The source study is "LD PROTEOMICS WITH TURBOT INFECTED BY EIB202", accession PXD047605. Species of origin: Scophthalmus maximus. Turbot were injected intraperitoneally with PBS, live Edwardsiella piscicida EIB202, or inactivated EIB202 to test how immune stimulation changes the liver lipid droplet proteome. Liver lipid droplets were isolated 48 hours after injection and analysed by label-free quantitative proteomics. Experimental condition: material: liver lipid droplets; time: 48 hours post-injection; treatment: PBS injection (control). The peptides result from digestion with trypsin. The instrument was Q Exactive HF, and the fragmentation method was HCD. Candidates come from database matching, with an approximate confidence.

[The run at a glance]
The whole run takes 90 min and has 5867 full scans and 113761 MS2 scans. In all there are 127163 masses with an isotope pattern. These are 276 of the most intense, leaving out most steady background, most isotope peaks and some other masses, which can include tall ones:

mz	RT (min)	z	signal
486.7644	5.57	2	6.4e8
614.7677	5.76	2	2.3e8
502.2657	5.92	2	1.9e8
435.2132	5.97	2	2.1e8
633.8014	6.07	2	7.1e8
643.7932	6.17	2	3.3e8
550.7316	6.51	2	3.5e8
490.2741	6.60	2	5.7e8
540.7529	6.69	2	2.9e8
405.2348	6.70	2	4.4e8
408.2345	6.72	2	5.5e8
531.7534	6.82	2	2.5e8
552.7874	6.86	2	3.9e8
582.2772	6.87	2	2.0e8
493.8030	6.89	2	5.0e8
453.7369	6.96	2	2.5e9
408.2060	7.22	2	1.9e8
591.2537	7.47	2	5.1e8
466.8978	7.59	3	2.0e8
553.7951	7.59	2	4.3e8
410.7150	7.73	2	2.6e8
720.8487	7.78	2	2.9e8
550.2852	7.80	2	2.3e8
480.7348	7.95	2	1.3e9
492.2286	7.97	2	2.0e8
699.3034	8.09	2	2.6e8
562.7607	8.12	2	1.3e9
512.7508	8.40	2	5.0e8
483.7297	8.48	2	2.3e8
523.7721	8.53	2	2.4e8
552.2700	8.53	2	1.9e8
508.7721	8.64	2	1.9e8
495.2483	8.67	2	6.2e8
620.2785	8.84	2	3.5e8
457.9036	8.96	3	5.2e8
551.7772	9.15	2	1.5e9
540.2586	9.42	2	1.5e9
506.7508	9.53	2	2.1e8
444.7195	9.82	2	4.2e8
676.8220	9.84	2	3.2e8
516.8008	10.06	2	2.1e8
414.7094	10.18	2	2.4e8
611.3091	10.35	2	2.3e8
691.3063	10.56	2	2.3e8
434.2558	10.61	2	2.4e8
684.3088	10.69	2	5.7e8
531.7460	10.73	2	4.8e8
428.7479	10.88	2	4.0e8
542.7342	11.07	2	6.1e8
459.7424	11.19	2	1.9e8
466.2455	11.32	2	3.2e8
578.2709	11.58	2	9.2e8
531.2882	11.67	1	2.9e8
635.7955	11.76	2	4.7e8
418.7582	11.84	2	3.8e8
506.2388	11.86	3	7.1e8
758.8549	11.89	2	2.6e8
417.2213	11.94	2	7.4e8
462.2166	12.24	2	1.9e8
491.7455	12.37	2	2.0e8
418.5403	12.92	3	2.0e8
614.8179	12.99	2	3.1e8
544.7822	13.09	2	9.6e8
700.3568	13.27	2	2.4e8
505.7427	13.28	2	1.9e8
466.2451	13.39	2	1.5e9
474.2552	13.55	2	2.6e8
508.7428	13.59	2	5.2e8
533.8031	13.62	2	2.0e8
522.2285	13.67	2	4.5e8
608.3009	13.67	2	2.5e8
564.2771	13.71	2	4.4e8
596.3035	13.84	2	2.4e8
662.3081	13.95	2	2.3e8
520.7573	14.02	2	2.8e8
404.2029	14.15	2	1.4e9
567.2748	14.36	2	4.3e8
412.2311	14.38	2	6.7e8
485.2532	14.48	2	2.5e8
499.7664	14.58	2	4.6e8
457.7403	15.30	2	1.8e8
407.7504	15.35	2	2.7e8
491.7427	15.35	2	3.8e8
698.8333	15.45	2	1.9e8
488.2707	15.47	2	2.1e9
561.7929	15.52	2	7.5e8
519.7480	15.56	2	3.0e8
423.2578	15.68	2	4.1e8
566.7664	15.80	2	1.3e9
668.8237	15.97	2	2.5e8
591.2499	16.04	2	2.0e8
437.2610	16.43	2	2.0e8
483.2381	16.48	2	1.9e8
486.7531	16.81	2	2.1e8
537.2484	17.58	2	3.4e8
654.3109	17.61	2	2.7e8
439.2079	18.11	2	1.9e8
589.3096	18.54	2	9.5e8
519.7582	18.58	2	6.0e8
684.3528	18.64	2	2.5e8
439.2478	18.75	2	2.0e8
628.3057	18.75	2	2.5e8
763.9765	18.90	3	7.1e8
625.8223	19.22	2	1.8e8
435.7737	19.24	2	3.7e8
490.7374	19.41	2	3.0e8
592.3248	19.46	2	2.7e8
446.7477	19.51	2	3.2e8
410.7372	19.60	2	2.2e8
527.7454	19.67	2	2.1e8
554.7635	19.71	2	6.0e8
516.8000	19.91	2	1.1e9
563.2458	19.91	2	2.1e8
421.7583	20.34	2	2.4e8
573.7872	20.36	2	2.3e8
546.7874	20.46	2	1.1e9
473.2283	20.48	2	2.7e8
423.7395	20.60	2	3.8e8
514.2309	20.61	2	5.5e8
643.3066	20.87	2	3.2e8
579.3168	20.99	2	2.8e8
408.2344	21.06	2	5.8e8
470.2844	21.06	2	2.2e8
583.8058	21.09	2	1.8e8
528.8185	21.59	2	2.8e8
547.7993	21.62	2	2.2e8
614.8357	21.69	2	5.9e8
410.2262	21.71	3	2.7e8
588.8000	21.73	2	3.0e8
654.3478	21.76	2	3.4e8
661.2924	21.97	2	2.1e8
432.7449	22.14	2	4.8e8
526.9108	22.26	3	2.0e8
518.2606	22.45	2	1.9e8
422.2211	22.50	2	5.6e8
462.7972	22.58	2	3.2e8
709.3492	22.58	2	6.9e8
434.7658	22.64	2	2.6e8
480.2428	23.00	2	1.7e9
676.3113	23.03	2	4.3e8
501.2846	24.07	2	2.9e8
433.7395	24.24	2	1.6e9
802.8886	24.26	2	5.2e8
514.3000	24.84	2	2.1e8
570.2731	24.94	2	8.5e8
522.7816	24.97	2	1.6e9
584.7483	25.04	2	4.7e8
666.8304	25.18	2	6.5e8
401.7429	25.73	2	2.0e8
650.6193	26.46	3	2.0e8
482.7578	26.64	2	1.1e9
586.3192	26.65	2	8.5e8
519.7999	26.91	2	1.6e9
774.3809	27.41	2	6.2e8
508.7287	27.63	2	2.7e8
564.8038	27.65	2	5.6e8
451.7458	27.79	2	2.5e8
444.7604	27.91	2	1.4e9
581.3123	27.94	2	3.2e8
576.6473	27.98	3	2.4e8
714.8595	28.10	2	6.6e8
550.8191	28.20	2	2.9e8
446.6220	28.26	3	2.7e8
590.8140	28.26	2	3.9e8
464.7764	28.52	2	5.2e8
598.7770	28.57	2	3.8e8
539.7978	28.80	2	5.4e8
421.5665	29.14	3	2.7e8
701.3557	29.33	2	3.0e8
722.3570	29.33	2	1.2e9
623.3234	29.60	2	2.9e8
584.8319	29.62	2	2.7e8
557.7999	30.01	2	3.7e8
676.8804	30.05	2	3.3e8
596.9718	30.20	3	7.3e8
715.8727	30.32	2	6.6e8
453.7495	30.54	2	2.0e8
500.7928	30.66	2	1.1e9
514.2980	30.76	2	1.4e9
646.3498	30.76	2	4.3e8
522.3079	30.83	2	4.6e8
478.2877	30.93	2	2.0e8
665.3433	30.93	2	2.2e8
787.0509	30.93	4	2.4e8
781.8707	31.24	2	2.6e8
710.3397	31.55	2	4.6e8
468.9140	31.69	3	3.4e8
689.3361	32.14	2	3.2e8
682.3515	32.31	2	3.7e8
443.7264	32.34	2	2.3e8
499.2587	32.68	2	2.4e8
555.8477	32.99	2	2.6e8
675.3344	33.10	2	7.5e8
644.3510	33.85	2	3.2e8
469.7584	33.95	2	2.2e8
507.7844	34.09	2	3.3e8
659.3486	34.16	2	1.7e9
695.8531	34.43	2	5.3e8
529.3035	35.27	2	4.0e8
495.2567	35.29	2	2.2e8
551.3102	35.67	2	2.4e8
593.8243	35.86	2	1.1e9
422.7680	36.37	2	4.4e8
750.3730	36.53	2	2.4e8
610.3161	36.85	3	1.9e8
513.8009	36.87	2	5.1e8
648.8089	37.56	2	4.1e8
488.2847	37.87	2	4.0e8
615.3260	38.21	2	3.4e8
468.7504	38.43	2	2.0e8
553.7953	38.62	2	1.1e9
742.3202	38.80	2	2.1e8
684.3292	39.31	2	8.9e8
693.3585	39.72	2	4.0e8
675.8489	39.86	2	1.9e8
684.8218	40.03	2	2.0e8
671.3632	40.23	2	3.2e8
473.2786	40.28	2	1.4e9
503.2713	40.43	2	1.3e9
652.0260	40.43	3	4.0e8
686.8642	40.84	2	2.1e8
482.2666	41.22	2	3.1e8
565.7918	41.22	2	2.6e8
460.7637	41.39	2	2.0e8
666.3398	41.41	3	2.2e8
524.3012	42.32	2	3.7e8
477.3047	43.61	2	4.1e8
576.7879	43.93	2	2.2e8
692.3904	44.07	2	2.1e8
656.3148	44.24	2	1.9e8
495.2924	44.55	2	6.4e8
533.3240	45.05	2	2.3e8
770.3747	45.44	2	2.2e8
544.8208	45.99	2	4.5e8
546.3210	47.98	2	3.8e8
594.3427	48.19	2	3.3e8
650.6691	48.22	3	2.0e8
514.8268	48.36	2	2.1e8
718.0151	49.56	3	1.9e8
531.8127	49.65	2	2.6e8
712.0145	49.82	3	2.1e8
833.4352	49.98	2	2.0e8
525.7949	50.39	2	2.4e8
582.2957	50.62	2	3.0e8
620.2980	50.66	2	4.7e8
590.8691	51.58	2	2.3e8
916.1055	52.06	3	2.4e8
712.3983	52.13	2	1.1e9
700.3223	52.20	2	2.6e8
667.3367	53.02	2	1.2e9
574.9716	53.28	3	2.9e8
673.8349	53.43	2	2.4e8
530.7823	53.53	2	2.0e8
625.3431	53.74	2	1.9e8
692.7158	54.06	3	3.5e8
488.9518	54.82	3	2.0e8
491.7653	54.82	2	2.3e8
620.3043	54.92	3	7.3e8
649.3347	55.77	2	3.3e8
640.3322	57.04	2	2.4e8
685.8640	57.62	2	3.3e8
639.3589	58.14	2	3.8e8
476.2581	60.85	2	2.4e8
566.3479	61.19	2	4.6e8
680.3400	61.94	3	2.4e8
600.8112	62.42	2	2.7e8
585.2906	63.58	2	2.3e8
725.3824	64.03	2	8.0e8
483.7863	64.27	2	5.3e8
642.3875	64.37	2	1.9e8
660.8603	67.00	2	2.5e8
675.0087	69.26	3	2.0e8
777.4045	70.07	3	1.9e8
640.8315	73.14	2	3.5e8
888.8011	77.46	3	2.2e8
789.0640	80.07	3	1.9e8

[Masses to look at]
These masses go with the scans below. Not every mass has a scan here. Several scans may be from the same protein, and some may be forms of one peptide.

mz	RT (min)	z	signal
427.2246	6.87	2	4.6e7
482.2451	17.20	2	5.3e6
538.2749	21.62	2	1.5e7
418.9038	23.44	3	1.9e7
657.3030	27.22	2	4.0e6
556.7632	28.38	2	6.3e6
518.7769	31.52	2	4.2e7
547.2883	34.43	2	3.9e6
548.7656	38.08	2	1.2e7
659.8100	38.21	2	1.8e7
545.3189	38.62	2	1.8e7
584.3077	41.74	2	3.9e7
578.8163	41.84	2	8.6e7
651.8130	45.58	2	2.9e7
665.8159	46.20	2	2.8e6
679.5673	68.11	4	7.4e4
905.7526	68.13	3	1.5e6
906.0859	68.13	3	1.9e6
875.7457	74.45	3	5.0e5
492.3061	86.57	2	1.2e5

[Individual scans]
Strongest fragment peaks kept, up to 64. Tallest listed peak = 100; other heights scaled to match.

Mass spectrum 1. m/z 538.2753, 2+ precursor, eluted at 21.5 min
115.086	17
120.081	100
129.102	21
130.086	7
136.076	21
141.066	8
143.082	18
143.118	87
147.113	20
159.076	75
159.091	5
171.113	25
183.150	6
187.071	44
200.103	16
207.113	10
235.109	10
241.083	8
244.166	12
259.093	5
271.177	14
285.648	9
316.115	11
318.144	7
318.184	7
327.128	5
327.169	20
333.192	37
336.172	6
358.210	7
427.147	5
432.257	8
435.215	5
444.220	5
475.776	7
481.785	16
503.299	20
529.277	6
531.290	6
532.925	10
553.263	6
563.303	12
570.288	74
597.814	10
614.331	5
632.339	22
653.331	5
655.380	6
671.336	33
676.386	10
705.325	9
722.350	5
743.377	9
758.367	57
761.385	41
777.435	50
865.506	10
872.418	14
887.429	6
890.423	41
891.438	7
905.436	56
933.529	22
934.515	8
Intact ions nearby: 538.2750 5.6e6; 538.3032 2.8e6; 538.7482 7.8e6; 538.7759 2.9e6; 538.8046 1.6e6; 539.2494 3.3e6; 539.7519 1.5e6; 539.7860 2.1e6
Identified fragments: 120.081: immonium F, 143.118: a(2), 570.288: y(5), 758.367: y(7), 905.436: y(8), 671.336: y(6), 171.113: b(2), 129.102: y(1)-18, 147.113: y(1), 327.169: y(6)-18^2+, 244.166: y(2), 207.113: internal-FS-28, 235.109: internal-FS, 285.648: y(5)^2+, 358.210: y(3), 130.086: y(1)-17, 318.184: b(3), 336.172: y(6)^2+, 553.263: y(5)-17, 887.429: y(8)-18, 653.331: y(6)-18, 327.128: internal-PDN, 444.220: y(8)-18^2+
Sequence: GIFSTPDNPK
Reliability: almost certain
Source protein: Fumarylacetoacetase (FAH, A0A8D3AZB5)

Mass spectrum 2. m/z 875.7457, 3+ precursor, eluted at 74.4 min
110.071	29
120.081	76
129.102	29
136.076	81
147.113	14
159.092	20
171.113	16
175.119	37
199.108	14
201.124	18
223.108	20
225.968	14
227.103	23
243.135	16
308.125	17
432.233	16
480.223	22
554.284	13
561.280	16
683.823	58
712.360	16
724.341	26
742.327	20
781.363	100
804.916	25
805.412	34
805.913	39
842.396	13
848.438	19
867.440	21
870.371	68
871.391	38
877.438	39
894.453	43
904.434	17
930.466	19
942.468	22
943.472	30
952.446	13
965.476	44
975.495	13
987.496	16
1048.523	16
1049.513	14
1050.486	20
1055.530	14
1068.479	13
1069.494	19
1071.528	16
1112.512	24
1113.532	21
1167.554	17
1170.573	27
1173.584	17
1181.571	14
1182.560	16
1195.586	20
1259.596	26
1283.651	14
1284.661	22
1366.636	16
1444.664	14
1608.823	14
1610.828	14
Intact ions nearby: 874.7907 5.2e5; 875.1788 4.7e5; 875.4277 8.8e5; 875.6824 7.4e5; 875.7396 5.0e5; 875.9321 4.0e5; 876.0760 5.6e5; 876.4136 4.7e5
Identified fragments: 781.363: y(6), 136.076: immonium Y, 120.081: immonium F, 870.371: b(7), 683.823: b(12)^2+, 965.476: y(8), 894.453: y(7), 175.119: y(1), 110.071: immonium H, 1259.596: y(10), 724.341: y(5), 1112.512: y(9), 942.468: y(16)^2+, 480.223: b(4), 159.092: immonium W, 1195.586: y(10)-64, 742.327: b(6), 1048.523: y(9)-64, 561.280: y(4), 1366.636: b(12), 171.113: internal-LG, 432.233: y(3), 1444.664: y(12), 199.108: internal-PT, 1181.571: b(10), 1068.479: b(9)
Sequence: HQDVFDQPTLNAFM[+15.9949]ALGYEAWR
Reliability: almost certain
Source protein: Fumarylacetoacetase (FAH, A0A8D3AZB5)

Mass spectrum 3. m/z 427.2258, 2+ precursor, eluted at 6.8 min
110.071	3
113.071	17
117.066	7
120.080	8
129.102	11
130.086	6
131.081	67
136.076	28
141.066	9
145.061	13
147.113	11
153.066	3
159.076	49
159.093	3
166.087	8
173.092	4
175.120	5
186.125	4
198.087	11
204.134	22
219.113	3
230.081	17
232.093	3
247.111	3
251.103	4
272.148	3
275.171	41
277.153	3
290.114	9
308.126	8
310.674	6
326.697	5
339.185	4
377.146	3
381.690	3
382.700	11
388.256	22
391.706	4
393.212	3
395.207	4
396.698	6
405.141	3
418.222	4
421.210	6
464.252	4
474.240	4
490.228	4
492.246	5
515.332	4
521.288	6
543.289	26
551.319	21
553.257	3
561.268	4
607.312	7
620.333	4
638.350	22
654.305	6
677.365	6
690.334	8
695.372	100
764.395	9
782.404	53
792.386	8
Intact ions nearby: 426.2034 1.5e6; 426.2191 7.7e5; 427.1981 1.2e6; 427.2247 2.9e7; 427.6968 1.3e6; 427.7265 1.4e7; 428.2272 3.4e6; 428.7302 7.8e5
Identified fragments: 695.372: y(7), 131.081: a(2), 782.404: y(8), 159.076: b(2), 275.171: y(3), 136.076: immonium Y, 388.256: y(4), 638.350: y(6), 204.134: y(2), 551.319: y(5), 145.061: internal-SG, 147.113: y(1), 129.102: y(1)-18, 198.087: b(3)-18, 382.700: y(8)-18^2+, 290.114: internal-GSY-18, 764.395: y(8)-18, 141.066: b(2)-18, 308.126: internal-GSY, 117.066: internal-SG-28, 421.210: internal-GSYL, 310.674: y(6)-18^2+, 677.365: y(7)-18, 130.086: y(1)-17, 561.268: b(6)-18, 186.125: y(2)-18, 251.103: internal-SY, 391.706: y(8)^2+, 339.185: y(7)-18^2+, 418.222: precursor-18^2+, 232.093: internal-SGS, 277.153: internal-YL
Sequence: ASGSYLAGK
Reliability: almost certain
Source protein: Rho GST (A0A7D5DRX1)

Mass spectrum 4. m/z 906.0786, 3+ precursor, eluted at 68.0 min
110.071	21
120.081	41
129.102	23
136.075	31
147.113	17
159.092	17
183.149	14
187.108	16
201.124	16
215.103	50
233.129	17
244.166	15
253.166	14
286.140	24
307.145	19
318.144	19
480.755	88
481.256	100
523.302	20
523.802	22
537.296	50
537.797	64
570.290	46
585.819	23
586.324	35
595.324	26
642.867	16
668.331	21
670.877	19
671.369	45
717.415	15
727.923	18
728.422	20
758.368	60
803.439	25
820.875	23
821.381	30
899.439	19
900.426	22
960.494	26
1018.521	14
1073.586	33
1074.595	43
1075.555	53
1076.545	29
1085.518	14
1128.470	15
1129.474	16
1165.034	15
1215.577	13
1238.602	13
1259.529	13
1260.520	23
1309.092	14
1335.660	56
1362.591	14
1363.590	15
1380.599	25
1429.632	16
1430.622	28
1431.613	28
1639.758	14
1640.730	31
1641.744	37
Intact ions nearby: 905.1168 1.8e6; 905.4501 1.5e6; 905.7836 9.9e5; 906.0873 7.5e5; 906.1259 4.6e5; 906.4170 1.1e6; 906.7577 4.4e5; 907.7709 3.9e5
Identified fragments: 758.368: y(7), 1335.660: y(12), 1075.555: y(10), 215.103: b(2), 570.290: y(5), 120.081: immonium F, 136.075: immonium Y, 1380.599: b(12), 286.140: b(3), 129.102: y(1)-18, 110.071: immonium H, 668.331: y(12)^2+, 318.144: internal-PYG, 147.113: y(1), 187.108: a(2), 1165.034: y(20)^2+, 1363.590: b(12)-18 13C, 244.166: y(2), 1018.521: y(9), 1362.591: b(12)-18, 1238.602: y(11)
Sequence: VDATC[+57.0215]DFSFHSLPYGIFSTPDNPK selected as M+1
Reliability: highly likely
Source protein: Fumarylacetoacetase (FAH, A0A8D3AZB5)

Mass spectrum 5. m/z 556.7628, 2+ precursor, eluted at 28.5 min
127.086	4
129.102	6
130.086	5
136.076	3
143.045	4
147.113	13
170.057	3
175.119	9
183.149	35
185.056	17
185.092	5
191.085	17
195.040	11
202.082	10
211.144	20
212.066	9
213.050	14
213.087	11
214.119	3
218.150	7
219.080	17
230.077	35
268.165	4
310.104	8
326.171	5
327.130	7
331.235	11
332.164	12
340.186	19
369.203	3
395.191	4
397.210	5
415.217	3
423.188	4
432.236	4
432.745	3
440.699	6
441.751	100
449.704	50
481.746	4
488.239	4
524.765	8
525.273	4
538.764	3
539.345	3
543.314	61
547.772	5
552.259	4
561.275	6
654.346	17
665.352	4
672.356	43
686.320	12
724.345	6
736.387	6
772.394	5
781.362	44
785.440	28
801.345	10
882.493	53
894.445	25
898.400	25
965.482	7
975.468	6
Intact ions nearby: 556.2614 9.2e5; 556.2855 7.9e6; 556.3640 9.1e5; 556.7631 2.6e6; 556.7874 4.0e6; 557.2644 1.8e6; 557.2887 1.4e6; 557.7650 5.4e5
Compared with scan 2, this peptide measures about 1512.70 Da lighter. Recurring here: scan 2's y(1), y(3), y(4), y(5), y(6), y(7) and y(8).
Identified fragments: 781.362: y(6), 894.445: y(7), 219.080: b(2), 191.085: a(2), 332.164: b(3), 175.119: y(1), 524.765: precursor-64^2+, 965.482: y(8), 561.275: y(4), 724.345: y(5), 268.165: b(3)-64, 432.236: y(3), 136.076: immonium Y
Sequence: M[+15.9949]ALGYEAWR
Reliability: almost certain
Source protein: Fumarylacetoacetase (FAH, A0A8D3AZB5)

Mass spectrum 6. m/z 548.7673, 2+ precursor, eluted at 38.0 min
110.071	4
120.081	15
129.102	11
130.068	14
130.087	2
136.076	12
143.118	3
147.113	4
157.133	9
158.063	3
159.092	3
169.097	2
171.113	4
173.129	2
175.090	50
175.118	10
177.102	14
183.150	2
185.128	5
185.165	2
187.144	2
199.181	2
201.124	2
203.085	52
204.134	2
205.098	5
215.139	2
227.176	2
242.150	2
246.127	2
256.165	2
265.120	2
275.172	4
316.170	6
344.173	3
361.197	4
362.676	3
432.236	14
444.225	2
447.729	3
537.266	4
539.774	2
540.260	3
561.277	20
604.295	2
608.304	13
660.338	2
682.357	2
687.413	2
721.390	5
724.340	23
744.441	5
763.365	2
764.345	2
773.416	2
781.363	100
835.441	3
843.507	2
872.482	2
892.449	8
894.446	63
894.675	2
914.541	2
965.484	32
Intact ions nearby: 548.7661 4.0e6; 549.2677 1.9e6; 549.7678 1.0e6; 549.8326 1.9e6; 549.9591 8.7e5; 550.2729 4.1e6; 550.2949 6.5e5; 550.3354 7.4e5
Against scan 5, the neutral mass is about 15.99 Da lighter. Recurring here: scan 5's y(1), y(3), y(4), y(5), y(6), y(7) and y(8). Moved by the same mass: scan 5's b(2) to 203.085, b(3) to 316.170.
Identified fragments: 781.363: y(6), 894.446: y(7), 203.085: b(2), 175.090: a(2), 965.484: y(8), 724.340: y(5), 561.277: y(4), 432.236: y(3), 136.076: immonium Y, 175.118: y(1), 157.133: internal-AL-28, 316.170: b(3), 185.128: internal-AL, 361.197: y(2), 171.113: internal-LG, 344.173: y(2)-17, 362.676: y(5)^2+, 447.729: y(7)^2+, 143.118: internal-LG-28, 159.092: immonium W, 540.260: precursor-17^2+, 764.345: y(6)-17, 242.150: internal-ALG
Sequence: MALGYEAWR
Reliability: almost certain
Source protein: Fumarylacetoacetase (FAH, A0A8D3AZB5)

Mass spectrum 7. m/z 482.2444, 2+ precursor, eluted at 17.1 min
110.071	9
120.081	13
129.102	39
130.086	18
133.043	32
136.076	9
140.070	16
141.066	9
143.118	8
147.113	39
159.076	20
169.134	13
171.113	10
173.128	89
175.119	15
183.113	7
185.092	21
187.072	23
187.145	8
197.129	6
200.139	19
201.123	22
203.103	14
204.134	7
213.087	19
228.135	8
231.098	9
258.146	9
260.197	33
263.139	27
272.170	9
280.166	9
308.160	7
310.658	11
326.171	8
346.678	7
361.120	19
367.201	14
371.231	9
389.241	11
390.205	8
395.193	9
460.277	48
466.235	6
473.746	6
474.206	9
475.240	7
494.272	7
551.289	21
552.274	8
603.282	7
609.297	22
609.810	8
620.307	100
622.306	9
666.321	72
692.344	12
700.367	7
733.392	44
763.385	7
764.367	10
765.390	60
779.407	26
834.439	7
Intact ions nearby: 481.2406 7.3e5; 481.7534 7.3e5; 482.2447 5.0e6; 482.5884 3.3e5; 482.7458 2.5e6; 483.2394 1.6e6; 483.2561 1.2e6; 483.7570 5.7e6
Identified fragments: 620.307: y(5), 460.277: y(4), 733.392: y(6), 129.102: y(1)-18, 147.113: y(1), 260.197: y(2), 133.043: immonium C(cam), 213.087: b(2)-18, 361.120: internal-C[+57.0215]AE, 130.086: y(1)-17, 203.103: a(2), 367.201: y(6)^2+, 389.241: y(3), 310.658: y(5)^2+, 231.098: b(2), 474.206: internal-LC[+57.0215]AE, 371.231: y(3)-18, 326.171: b(3)-18, 834.439: y(7), 603.282: y(5)-17
Sequence: ETLC[+57.0215]AELK
Reliability: almost certain
Source protein: Rho GST (A0A7D5DRX1)

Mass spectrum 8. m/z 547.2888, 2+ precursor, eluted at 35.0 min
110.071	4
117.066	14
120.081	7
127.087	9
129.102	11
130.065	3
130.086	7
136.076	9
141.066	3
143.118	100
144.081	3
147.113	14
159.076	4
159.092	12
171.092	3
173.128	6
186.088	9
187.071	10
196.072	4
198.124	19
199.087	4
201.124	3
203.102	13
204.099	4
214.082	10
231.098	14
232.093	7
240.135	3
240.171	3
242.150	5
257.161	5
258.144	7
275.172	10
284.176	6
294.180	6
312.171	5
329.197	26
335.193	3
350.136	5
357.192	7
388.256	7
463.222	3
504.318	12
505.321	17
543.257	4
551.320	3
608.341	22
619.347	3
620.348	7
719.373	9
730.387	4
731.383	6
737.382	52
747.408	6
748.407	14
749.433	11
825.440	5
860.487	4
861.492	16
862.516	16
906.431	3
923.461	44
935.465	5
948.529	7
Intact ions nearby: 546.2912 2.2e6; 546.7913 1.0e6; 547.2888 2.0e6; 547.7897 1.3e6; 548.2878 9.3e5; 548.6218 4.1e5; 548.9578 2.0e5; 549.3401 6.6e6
Identified fragments: 143.118: a(1), 737.382: y(6), 923.461: y(7), 329.197: a(2), 608.341: y(5), 147.113: y(1), 159.092: immonium W, 129.102: y(1)-18, 187.071: internal-EG, 275.172: y(2), 719.373: y(6)-18, 136.076: immonium Y, 130.086: y(1)-17, 258.144: y(2)-17, 388.256: y(3), 357.192: b(2), 257.161: y(2)-18, 350.136: internal-EGY, 242.150: internal-LQ, 159.076: internal-EG-28, 543.257: b(4), 463.222: internal-EGYL, 906.431: y(7)-17, 551.320: y(4)
Sequence: [+57.0215]-LWEGYLQK
Reliability: highly likely
Source protein: Rho GST (A0A7D5DRX1)

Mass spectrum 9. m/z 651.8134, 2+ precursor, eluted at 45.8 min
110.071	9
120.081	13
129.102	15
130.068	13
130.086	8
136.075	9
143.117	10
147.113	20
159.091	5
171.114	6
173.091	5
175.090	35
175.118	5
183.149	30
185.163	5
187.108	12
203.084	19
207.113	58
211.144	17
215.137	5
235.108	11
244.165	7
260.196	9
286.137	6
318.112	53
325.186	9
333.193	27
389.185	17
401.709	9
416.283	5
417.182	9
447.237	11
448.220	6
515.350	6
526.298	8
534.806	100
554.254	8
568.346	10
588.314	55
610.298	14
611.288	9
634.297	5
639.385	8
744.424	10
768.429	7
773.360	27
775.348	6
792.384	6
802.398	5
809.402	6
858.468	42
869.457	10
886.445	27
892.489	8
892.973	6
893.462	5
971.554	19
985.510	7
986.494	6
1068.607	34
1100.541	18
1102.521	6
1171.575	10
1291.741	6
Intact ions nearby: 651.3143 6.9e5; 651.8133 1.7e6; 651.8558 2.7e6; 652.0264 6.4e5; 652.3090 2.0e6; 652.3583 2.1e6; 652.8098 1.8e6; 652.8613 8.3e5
Identified fragments: 318.112: b(3), 175.090: a(2), 886.445: y(6), 773.360: y(5), 333.193: y(2), 147.113: y(1), 203.084: b(2), 1100.541: y(8), 389.185: a(4), 129.102: y(1)-18, 610.298: y(4), 447.237: y(3), 1171.575: y(9), 136.075: immonium Y, 417.182: b(4), 130.086: y(1)-17, 985.510: y(7), 159.091: immonium W
Sequence: MADVIYYNWK
Reliability: almost certain
Source protein: Rho GST (A0A7D5DRX1)
Probable co-eluting peptide: SFPLNNDVGVLK [z=2] - 235.108: b(2), 260.196: y(2), 744.424: y(7), 858.468: y(8), 971.554: y(9), 1068.607: y(10)

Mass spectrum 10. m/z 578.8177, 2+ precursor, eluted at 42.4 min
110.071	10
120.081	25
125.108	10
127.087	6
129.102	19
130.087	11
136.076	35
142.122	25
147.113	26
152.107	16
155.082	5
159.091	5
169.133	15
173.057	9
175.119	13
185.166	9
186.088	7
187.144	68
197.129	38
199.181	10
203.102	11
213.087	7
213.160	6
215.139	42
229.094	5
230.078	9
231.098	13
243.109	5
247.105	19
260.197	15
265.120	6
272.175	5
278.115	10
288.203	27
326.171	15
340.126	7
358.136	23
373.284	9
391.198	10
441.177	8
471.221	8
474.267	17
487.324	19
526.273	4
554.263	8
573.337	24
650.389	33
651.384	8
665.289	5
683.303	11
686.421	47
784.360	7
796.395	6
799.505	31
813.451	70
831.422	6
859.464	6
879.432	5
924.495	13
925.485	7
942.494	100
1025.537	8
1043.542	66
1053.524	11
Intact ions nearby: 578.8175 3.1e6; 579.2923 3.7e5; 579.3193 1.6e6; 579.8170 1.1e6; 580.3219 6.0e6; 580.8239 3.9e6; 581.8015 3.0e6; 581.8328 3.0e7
Identified fragments: 942.494: y(7), 813.451: y(6), 187.144: a(2), 1043.542: y(8), 215.139: b(2), 197.129: b(2)-18, 136.076: immonium Y, 650.389: y(5), 147.113: y(1), 129.102: y(1)-18, 487.324: y(4), 260.197: y(2), 326.171: b(3)-18, 231.098: internal-TE, 203.102: internal-TE-28, 130.087: y(1)-17, 391.198: internal-YNL, 278.115: internal-YN, 373.284: y(3), 441.177: internal-YYN, 554.263: internal-YYNL, 1025.537: y(8)-18, 213.087: internal-TE-18, 879.432: b(7)-18
Sequence: LTEYYNLLK
Reliability: almost certain
Source protein: Rho GST (A0A7D5DRX1)

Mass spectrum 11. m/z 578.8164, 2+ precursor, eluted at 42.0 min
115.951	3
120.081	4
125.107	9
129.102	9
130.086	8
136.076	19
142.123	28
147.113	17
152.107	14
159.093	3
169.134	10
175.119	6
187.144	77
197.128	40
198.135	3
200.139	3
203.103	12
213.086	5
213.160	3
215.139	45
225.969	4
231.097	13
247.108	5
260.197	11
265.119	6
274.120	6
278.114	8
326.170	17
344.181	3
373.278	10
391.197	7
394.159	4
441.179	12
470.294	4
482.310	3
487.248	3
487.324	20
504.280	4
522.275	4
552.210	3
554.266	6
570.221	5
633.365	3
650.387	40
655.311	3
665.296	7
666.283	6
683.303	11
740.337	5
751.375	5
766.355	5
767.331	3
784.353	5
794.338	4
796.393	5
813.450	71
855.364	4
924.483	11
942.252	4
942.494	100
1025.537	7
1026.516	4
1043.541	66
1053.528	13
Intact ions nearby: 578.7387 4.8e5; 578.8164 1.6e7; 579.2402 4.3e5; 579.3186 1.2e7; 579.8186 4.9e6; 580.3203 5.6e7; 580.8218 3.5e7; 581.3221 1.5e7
Same precursor as scan 10 and at about the same time. Recurring here: that scan's y(1), y(2), y(3), y(4), y(5), y(6), y(7) and y(8).
Identified fragments: 942.494: y(7), 187.144: a(2), 813.450: y(6), 1043.541: y(8), 215.139: b(2), 650.387: y(5), 197.128: b(2)-18, 487.324: y(4), 136.076: immonium Y, 147.113: y(1), 326.170: b(3)-18, 231.097: internal-TE, 441.179: internal-YYN, 203.103: internal-TE-28, 924.483: y(7)-18, 260.197: y(2), 373.278: y(3), 129.102: y(1)-18, 278.114: internal-YN, 130.086: y(1)-17, 1025.537: y(8)-18, 391.197: internal-YNL, 784.353: b(6), 213.086: internal-TE-18, 570.221: internal-EYYN, 1026.516: y(8)-17, 394.159: internal-TEY, 504.280: internal-YNLL, 470.294: y(4)-17, 522.275: y(8)^2+, 767.331: b(6)-17, 633.365: y(5)-17, 344.181: b(3)
Sequence: LTEYYNLLK
Reliability: almost certain
Source protein: Rho GST (A0A7D5DRX1)

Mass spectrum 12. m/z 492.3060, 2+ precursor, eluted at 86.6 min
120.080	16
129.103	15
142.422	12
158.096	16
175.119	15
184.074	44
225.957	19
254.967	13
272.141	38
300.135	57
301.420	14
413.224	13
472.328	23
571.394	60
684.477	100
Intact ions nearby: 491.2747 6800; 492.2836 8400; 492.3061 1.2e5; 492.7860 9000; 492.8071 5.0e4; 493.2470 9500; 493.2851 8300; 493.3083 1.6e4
Identified fragments: no ion series assigned
Sequence: not identified

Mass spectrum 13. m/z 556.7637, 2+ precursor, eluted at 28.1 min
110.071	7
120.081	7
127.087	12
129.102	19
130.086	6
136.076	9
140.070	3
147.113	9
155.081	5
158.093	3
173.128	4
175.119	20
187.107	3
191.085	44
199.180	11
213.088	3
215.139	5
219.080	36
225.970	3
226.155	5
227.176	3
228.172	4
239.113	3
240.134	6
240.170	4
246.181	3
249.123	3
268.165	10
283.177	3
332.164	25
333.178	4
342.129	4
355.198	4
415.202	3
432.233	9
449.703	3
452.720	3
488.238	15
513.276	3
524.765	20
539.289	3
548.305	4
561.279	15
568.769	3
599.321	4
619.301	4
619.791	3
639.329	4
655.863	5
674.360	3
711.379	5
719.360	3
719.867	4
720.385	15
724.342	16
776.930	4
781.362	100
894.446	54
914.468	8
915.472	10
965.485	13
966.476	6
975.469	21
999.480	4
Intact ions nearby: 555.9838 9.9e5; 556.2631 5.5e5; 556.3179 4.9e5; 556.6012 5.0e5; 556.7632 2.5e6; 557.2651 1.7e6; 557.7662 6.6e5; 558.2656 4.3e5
The same precursor as scan 5 and at about the same time. Recurring here: that scan's b(3), y(1), y(3), y(4), y(5), y(6), y(7) and y(8).
Identified fragments: 781.362: y(6), 894.446: y(7), 191.085: a(2), 219.080: b(2), 332.164: b(3), 175.119: y(1), 524.765: precursor-64^2+, 724.342: y(5), 561.279: y(4), 965.485: y(8), 268.165: b(3)-64, 432.233: y(3), 136.076: immonium Y, 155.081: b(2)-64, 158.093: y(1)-17
Sequence: M[+15.9949]ALGYEAWR
Reliability: almost certain
Source protein: Fumarylacetoacetase (FAH, A0A8D3AZB5)

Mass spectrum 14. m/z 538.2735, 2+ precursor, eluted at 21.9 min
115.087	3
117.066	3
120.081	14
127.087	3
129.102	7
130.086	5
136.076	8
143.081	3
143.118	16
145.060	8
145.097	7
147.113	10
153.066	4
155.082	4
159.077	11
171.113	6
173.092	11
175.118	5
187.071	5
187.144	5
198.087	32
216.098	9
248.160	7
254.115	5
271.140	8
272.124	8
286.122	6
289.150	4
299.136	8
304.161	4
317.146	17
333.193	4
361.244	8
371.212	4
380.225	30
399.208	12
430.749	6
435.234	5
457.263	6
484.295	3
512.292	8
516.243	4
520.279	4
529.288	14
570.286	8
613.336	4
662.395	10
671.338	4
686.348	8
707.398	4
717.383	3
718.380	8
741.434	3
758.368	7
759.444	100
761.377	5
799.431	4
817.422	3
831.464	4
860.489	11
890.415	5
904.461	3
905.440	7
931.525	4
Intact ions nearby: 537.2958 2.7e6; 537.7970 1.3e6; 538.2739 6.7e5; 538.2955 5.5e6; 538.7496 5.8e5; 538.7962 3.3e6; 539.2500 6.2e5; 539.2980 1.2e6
Same precursor as scan 1 and at about the same time. Recurring here: scan 1's b(2), y(1), y(5), y(6), y(7) and y(8).
Identified fragments: 143.118: a(2), 120.081: immonium F, 147.113: y(1), 570.286: y(5), 905.440: y(8), 129.102: y(1)-18, 758.368: y(7), 171.113: b(2), 130.086: y(1)-17, 671.338: y(6)
Sequence: GIFSTPDNPK
Reliability: highly likely
Source protein: Fumarylacetoacetase (FAH, A0A8D3AZB5)

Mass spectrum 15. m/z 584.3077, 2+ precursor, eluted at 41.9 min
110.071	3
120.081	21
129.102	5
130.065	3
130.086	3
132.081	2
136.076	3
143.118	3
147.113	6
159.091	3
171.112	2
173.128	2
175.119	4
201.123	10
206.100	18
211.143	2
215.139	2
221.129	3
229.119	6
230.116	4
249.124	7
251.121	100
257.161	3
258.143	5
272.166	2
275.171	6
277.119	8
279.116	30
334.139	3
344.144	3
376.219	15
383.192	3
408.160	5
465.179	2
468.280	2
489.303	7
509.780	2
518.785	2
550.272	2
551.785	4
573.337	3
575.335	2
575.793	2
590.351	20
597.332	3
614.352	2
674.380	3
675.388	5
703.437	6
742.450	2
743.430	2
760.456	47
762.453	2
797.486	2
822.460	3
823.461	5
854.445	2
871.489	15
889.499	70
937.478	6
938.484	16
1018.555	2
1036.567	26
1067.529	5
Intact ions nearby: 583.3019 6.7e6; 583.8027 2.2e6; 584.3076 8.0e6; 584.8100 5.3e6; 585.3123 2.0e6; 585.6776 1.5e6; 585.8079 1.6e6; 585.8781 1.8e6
Identified fragments: 251.121: a(2), 889.499: y(8), 760.456: y(7), 279.116: b(2), 1036.567: y(9), 120.081: immonium F, 590.351: y(5), 871.489: y(8)-18, 376.219: y(3), 277.119: internal-FE, 489.303: y(4), 249.124: internal-FE-28, 703.437: y(6), 275.171: y(2), 147.113: y(1), 129.102: y(1)-18, 408.160: b(3), 258.143: y(2)-17, 230.116: internal-TQ, 334.139: internal-FEG, 130.086: y(1)-17, 143.118: internal-GL-28, 257.161: y(2)-18, 742.450: y(7)-18, 518.785: y(9)^2+, 465.179: b(4), 171.112: internal-GL, 575.793: precursor-17^2+, 1018.555: y(9)-18, 215.139: internal-LT, 509.780: y(9)-18^2+, 743.430: y(7)-17
Sequence: MFEGLTLTQK
Reliability: almost certain
Source protein: Rho GST (A0A7D5DRX1)

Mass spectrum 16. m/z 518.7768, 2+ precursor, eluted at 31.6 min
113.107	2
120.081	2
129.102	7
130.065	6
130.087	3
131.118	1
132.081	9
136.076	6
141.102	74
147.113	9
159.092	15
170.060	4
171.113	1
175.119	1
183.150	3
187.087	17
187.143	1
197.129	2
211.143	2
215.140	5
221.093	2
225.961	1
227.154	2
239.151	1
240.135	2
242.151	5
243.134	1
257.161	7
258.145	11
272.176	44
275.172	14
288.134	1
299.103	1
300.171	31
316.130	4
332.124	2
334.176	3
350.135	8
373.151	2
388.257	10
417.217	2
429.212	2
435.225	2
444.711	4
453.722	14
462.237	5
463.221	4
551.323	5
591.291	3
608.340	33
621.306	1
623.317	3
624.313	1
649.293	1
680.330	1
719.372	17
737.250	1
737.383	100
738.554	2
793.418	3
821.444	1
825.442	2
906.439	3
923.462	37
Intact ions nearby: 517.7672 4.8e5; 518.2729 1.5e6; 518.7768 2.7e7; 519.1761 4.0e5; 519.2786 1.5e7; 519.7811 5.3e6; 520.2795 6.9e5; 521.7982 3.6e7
Relative to scan 8, the neutral mass is about 57.02 Da lighter. Recurring here: that scan's y(1), y(2), y(3), y(4), y(5), y(6) and y(7). Shifted by that mass: scan 8's b(2) to 300.171.
Identified fragments: 737.383: y(6), 272.176: a(2), 923.462: y(7), 608.340: y(5), 300.171: b(2), 719.372: y(6)-18, 159.092: immonium W, 453.722: y(7)-17^2+, 275.172: y(2), 258.145: y(2)-17, 388.257: y(3), 147.113: y(1), 350.135: internal-EGY, 129.102: y(1)-18, 257.161: y(2)-18, 136.076: immonium Y, 242.151: internal-LQ, 462.237: y(7)^2+, 551.323: y(4), 316.130: internal-WE, 463.221: internal-EGYL, 130.087: y(1)-17, 334.176: internal-GYL, 906.439: y(7)-17, 221.093: internal-GY, 429.212: b(3), 373.151: internal-WEG, 332.124: internal-EGY-18, 621.306: a(5), 649.293: b(5), 288.134: internal-WE-28
Sequence: LWEGYLQK
Reliability: almost certain
Source protein: Rho GST (A0A7D5DRX1)

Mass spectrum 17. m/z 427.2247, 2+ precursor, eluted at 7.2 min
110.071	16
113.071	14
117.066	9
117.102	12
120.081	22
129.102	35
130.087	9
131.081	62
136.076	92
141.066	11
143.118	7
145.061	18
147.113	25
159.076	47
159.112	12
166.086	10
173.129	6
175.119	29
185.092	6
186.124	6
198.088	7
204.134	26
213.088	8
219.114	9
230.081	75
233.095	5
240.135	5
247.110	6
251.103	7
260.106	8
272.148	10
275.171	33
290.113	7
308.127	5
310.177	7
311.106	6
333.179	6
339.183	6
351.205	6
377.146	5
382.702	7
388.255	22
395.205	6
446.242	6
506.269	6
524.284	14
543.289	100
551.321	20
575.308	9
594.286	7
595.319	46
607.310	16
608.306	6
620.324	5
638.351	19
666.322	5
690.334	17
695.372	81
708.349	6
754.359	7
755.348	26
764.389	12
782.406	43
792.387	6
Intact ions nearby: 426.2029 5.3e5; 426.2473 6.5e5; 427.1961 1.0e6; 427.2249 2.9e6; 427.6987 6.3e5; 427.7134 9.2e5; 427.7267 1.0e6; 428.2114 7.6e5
The same precursor as scan 3 and at about the same time. The peaks in common include that scan's y(1), y(2), y(3), y(4), y(5), y(6), y(7) and y(8).
Identified fragments: 136.076: immonium Y, 695.372: y(7), 131.081: a(2), 159.076: b(2), 782.406: y(8), 129.102: y(1)-18, 275.171: y(3), 204.134: y(2), 147.113: y(1), 388.255: y(4), 551.321: y(5), 638.351: y(6), 145.061: internal-SG, 764.389: y(8)-18, 141.066: b(2)-18, 130.087: y(1)-17, 117.066: internal-SG-28, 382.702: y(8)-18^2+, 290.113: internal-GSY-18, 251.103: internal-SY, 198.088: b(3)-18, 186.124: y(2)-18, 339.183: y(7)-18^2+, 308.127: internal-GSY
Sequence: ASGSYLAGK
Reliability: almost certain
Source protein: Rho GST (A0A7D5DRX1)

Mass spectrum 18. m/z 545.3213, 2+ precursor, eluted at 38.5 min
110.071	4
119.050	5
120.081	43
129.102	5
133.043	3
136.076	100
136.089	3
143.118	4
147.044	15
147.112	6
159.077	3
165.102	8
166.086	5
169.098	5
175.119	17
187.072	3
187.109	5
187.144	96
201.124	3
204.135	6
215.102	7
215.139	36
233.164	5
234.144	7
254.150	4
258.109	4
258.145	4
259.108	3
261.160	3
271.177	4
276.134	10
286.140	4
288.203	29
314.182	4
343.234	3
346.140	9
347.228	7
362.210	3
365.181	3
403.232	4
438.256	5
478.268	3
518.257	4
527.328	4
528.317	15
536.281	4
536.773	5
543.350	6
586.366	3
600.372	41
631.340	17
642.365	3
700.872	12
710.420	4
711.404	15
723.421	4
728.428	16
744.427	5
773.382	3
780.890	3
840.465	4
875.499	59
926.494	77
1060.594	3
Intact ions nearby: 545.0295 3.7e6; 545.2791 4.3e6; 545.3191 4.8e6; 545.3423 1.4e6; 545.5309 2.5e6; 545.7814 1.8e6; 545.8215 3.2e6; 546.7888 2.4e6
Identified fragments: 187.144: a(2), 926.494: b(9)-17, 875.499: y(8), 120.081: immonium F, 600.372: y(6), 215.139: b(2), 728.428: y(7), 711.404: y(7)-17, 276.134: internal-FQ, 234.144: y(2), 347.228: y(3), 543.350: y(5), 147.112: y(1), 233.164: internal-LF-28, 438.256: y(8)^2+, 129.102: y(1)-18, 710.420: y(7)-18, 254.150: internal-GPV, 201.124: internal-LS, 362.210: b(3), 261.160: internal-LF
Sequence: TLFQGPVLSK
Reliability: almost certain
Source protein: Fumarylacetoacetase (FAH, A0A8D3AZB5)
Probable co-eluting peptide: VDAAFLC[+57.0215]PNEHTVHIIQGR [z=4] - 175.119: y(1), 215.102: b(2), 286.140: b(3), 586.366: y(5), 723.421: y(6), 1060.594: y(9)

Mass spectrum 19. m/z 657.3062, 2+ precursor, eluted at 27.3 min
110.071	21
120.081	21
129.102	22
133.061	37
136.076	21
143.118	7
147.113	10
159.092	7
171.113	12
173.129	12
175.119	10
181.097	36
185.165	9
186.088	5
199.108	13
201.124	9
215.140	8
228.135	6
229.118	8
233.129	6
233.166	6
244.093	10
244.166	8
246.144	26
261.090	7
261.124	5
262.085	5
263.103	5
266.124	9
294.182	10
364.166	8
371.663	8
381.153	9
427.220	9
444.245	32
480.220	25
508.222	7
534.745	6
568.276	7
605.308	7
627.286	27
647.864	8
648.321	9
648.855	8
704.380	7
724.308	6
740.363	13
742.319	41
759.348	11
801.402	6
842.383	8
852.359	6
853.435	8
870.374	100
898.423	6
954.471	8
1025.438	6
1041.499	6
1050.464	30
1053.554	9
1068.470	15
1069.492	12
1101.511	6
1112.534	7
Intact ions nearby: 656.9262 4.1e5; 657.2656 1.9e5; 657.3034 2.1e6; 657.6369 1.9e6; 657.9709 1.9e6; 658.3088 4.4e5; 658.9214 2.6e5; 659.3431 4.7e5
Compared with scan 2, the neutral mass is about 1311.62 Da lighter. Recurring here: scan 2's b(4), b(6), b(7) and b(9).
Identified fragments: 870.374: b(7), 742.319: b(6), 133.061: y(1), 181.097: internal-PT-18, 444.245: y(4), 1050.464: b(9)-18, 627.286: b(5), 246.144: y(2), 480.220: b(4), 120.081: immonium F, 110.071: immonium H, 1068.470: b(9), 199.108: internal-PT, 171.113: internal-PT-28, 244.093: internal-QD, 427.220: y(4)-17, 381.153: b(3), 266.124: b(2), 842.383: a(7), 215.140: internal-TL, 229.118: y(2)-17, 371.663: b(6)^2+, 228.135: y(2)-18, 534.745: b(9)^2+, 852.359: b(7)-18, 724.308: b(6)-18, 263.103: internal-FD
Sequence: HQDVFDQPTLN
Reliability: almost certain
Source protein: Fumarylacetoacetase (FAH, A0A8D3AZB5)

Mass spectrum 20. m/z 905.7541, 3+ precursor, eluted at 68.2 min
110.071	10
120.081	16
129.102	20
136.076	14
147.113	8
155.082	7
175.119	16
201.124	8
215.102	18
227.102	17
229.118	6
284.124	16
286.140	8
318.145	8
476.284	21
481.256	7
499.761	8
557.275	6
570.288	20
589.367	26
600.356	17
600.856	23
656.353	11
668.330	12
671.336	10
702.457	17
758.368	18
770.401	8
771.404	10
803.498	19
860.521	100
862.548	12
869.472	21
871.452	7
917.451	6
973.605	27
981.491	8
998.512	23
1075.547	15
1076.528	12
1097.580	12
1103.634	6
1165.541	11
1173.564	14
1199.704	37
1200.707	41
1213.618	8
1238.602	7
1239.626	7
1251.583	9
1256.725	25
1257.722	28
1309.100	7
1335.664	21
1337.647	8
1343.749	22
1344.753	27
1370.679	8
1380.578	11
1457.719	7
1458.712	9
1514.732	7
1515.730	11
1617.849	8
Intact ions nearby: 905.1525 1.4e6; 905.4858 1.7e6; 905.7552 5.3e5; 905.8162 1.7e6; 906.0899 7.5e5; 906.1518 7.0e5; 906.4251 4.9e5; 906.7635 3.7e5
Relative to scan 1, the neutral mass is about 1639.70 Da heavier. The peaks in common include scan 1's y(1), y(5), y(6) and y(7).
Identified fragments: 1335.664: y(12), 570.288: y(5), 129.102: y(1)-18, 215.102: b(2), 758.368: y(7), 120.081: immonium F, 1075.547: y(10), 136.076: immonium Y, 668.330: y(12)^2+, 1380.578: b(12), 671.336: y(6), 110.071: immonium H, 147.113: y(1), 286.140: b(3), 1238.602: y(11)
Sequence: VDATC[+57.0215]DFSFHSLPYGIFSTPDNPK
Reliability: highly likely
Source protein: Fumarylacetoacetase (FAH, A0A8D3AZB5)

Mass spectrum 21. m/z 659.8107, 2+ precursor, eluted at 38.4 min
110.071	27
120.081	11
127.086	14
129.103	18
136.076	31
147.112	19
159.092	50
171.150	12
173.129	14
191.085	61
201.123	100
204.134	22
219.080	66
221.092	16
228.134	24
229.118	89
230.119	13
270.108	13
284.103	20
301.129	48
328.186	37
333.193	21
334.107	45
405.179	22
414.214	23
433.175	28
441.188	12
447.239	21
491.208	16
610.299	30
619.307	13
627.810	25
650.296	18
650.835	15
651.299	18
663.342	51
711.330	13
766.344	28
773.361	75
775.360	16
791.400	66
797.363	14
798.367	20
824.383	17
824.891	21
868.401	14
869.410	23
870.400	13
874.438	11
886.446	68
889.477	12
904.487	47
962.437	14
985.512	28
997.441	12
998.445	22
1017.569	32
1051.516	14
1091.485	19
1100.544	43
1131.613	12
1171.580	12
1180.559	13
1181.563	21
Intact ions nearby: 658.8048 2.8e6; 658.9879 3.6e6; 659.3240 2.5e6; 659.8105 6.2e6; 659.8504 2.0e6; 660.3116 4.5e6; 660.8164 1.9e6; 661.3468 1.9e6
Against scan 9, the neutral mass is about 15.99 Da heavier. Recurring here: that scan's y(2), y(3), y(4), y(5), y(6), y(7), y(8) and y(9). Moved by the same mass: that scan's b(2) to 219.080, b(3) to 334.107, b(4) to 433.175.
Identified fragments: 773.361: y(5), 886.446: y(6), 219.080: b(2), 191.085: a(2), 159.092: immonium W, 334.107: b(3), 1100.544: y(8), 328.186: internal-DVI, 136.076: immonium Y, 610.299: y(4), 985.512: y(7), 433.175: b(4), 627.810: precursor-64^2+, 405.179: a(4), 447.239: y(3), 333.193: y(2), 147.112: y(1), 129.103: y(1)-18, 651.299: precursor-17^2+, 270.108: b(3)-64, 1171.580: y(9)
Sequence: M[+15.9949]ADVIYYNWK
Reliability: almost certain
Source protein: Rho GST (A0A7D5DRX1)
Probable co-eluting peptide: WNLLQGQTTTR [z=2] - 301.129: b(2), 414.214: b(3), 663.342: y(6), 791.400: y(7), 904.487: y(8), 1017.569: y(9), 1131.613: y(10)

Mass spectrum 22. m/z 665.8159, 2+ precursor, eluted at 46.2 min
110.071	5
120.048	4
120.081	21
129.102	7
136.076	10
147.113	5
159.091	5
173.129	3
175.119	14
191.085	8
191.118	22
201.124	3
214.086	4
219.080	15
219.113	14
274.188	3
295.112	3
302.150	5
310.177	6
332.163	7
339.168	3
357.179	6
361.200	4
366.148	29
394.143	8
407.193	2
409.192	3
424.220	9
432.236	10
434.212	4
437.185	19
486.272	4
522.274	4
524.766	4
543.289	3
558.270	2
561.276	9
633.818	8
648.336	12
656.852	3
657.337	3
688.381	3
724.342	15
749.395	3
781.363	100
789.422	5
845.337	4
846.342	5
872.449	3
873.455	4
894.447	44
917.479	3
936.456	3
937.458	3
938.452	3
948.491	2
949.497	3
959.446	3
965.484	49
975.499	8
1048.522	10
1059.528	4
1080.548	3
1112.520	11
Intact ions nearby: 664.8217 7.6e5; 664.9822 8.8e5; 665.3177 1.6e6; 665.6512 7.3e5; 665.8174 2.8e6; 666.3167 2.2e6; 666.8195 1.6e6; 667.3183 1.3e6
Relative to scan 13, the neutral mass is about 218.10 Da heavier. Shared peaks include scan 13's y(1), y(3), y(4), y(5), y(6), y(7) and y(8). Shifted by that mass: that scan's b(2) to 437.185 (b(4) here).
Identified fragments: 781.363: y(6), 965.484: y(8), 894.447: y(7), 366.148: b(3), 191.118: a(2), 120.081: immonium F, 437.185: b(4), 219.080: internal-M[+15.9949]A, 724.342: y(5), 219.113: b(2), 175.119: y(1), 1112.520: y(9), 1048.522: y(9)-64, 136.076: immonium Y, 432.236: y(3), 561.276: y(4), 633.818: precursor-64^2+, 191.085: internal-M[+15.9949]A-28, 332.163: internal-M[+15.9949]AL, 302.150: b(3)-64, 159.091: immonium W, 361.200: y(2), 486.272: b(5)-64, 295.112: internal-FM[+15.9949], 543.289: b(6)-64, 409.192: a(4)
Sequence: AFM[+15.9949]ALGYEAWR
Reliability: almost certain
Source protein: Fumarylacetoacetase (FAH, A0A8D3AZB5)

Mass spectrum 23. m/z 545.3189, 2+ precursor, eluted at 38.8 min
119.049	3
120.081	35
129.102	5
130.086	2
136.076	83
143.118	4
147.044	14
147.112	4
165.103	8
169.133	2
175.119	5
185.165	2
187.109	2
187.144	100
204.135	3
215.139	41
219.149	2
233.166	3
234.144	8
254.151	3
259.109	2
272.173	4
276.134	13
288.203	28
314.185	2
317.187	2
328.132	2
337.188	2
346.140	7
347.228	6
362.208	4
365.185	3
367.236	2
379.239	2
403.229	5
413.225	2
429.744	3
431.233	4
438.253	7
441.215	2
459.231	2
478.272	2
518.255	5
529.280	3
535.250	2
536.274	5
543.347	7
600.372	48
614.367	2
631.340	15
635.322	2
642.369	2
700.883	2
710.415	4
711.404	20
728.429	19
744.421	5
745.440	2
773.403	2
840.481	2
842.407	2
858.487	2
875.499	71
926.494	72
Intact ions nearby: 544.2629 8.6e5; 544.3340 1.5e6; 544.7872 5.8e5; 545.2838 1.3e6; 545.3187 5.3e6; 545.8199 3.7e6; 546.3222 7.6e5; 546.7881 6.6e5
The same precursor as scan 18 and at about the same time. Recurring here: that scan's y(1), y(2), y(3), y(5), y(6), y(7), y(8) and y(8)^2+.
Identified fragments: 187.144: a(2), 926.494: b(9)-17, 875.499: y(8), 600.372: y(6), 215.139: b(2), 120.081: immonium F, 711.404: y(7)-17, 728.429: y(7), 276.134: internal-FQ, 234.144: y(2), 543.347: y(5), 438.253: y(8)^2+, 347.228: y(3), 129.102: y(1)-18, 147.112: y(1), 710.415: y(7)-18, 362.208: b(3), 254.151: internal-GPV, 529.280: b(5)-18, 130.086: y(1)-17, 367.236: internal-GPVL
Sequence: TLFQGPVLSK
Reliability: almost certain
Source protein: Fumarylacetoacetase (FAH, A0A8D3AZB5)

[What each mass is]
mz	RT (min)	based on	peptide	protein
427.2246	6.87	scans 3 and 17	ASGSYLAGK	Rho GST (A0A7D5DRX1)
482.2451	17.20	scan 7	ETLC[+57.0215]AELK	Rho GST (A0A7D5DRX1)
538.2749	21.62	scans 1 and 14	GIFSTPDNPK	FAH
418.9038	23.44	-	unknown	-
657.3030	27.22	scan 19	HQDVFDQPTLN	FAH
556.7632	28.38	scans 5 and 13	M[+15.9949]ALGYEAWR	FAH
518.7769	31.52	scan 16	LWEGYLQK	Rho GST (A0A7D5DRX1)
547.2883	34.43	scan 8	[+57.0215]-LWEGYLQK	Rho GST (A0A7D5DRX1)
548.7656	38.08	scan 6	MALGYEAWR	FAH
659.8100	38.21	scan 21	M[+15.9949]ADVIYYNWK	Rho GST (A0A7D5DRX1)
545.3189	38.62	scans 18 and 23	TLFQGPVLSK	FAH
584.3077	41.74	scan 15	MFEGLTLTQK	Rho GST (A0A7D5DRX1)
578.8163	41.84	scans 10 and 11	LTEYYNLLK	Rho GST (A0A7D5DRX1)
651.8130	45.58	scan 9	MADVIYYNWK	Rho GST (A0A7D5DRX1)
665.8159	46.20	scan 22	AFM[+15.9949]ALGYEAWR	FAH
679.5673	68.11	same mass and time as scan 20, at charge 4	VDATC[+57.0215]DFSFHSLPYGIFSTPDNPK	FAH
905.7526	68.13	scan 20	VDATC[+57.0215]DFSFHSLPYGIFSTPDNPK	FAH
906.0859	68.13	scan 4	VDATC[+57.0215]DFSFHSLPYGIFSTPDNPK selected as M+1	FAH
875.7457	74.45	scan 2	HQDVFDQPTLNAFM[+15.9949]ALGYEAWR	FAH
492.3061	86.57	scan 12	unknown	-

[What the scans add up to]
- Scans 1, 2, 4, 5, 6, 13, 14, 18, 19, 20, 22 and 23: 7 peptides of Fumarylacetoacetase (FAH, A0A8D3AZB5). These scans cover residues 6-29 and 48-79 of its 444 residues.
- Scans 3, 7, 8, 9, 10, 11, 15, 16, 17 and 21: 6 peptides of Rho GST (A0A7D5DRX1). These scans cover residues 103-122, 138-162 and 191-199 of its 225 residues.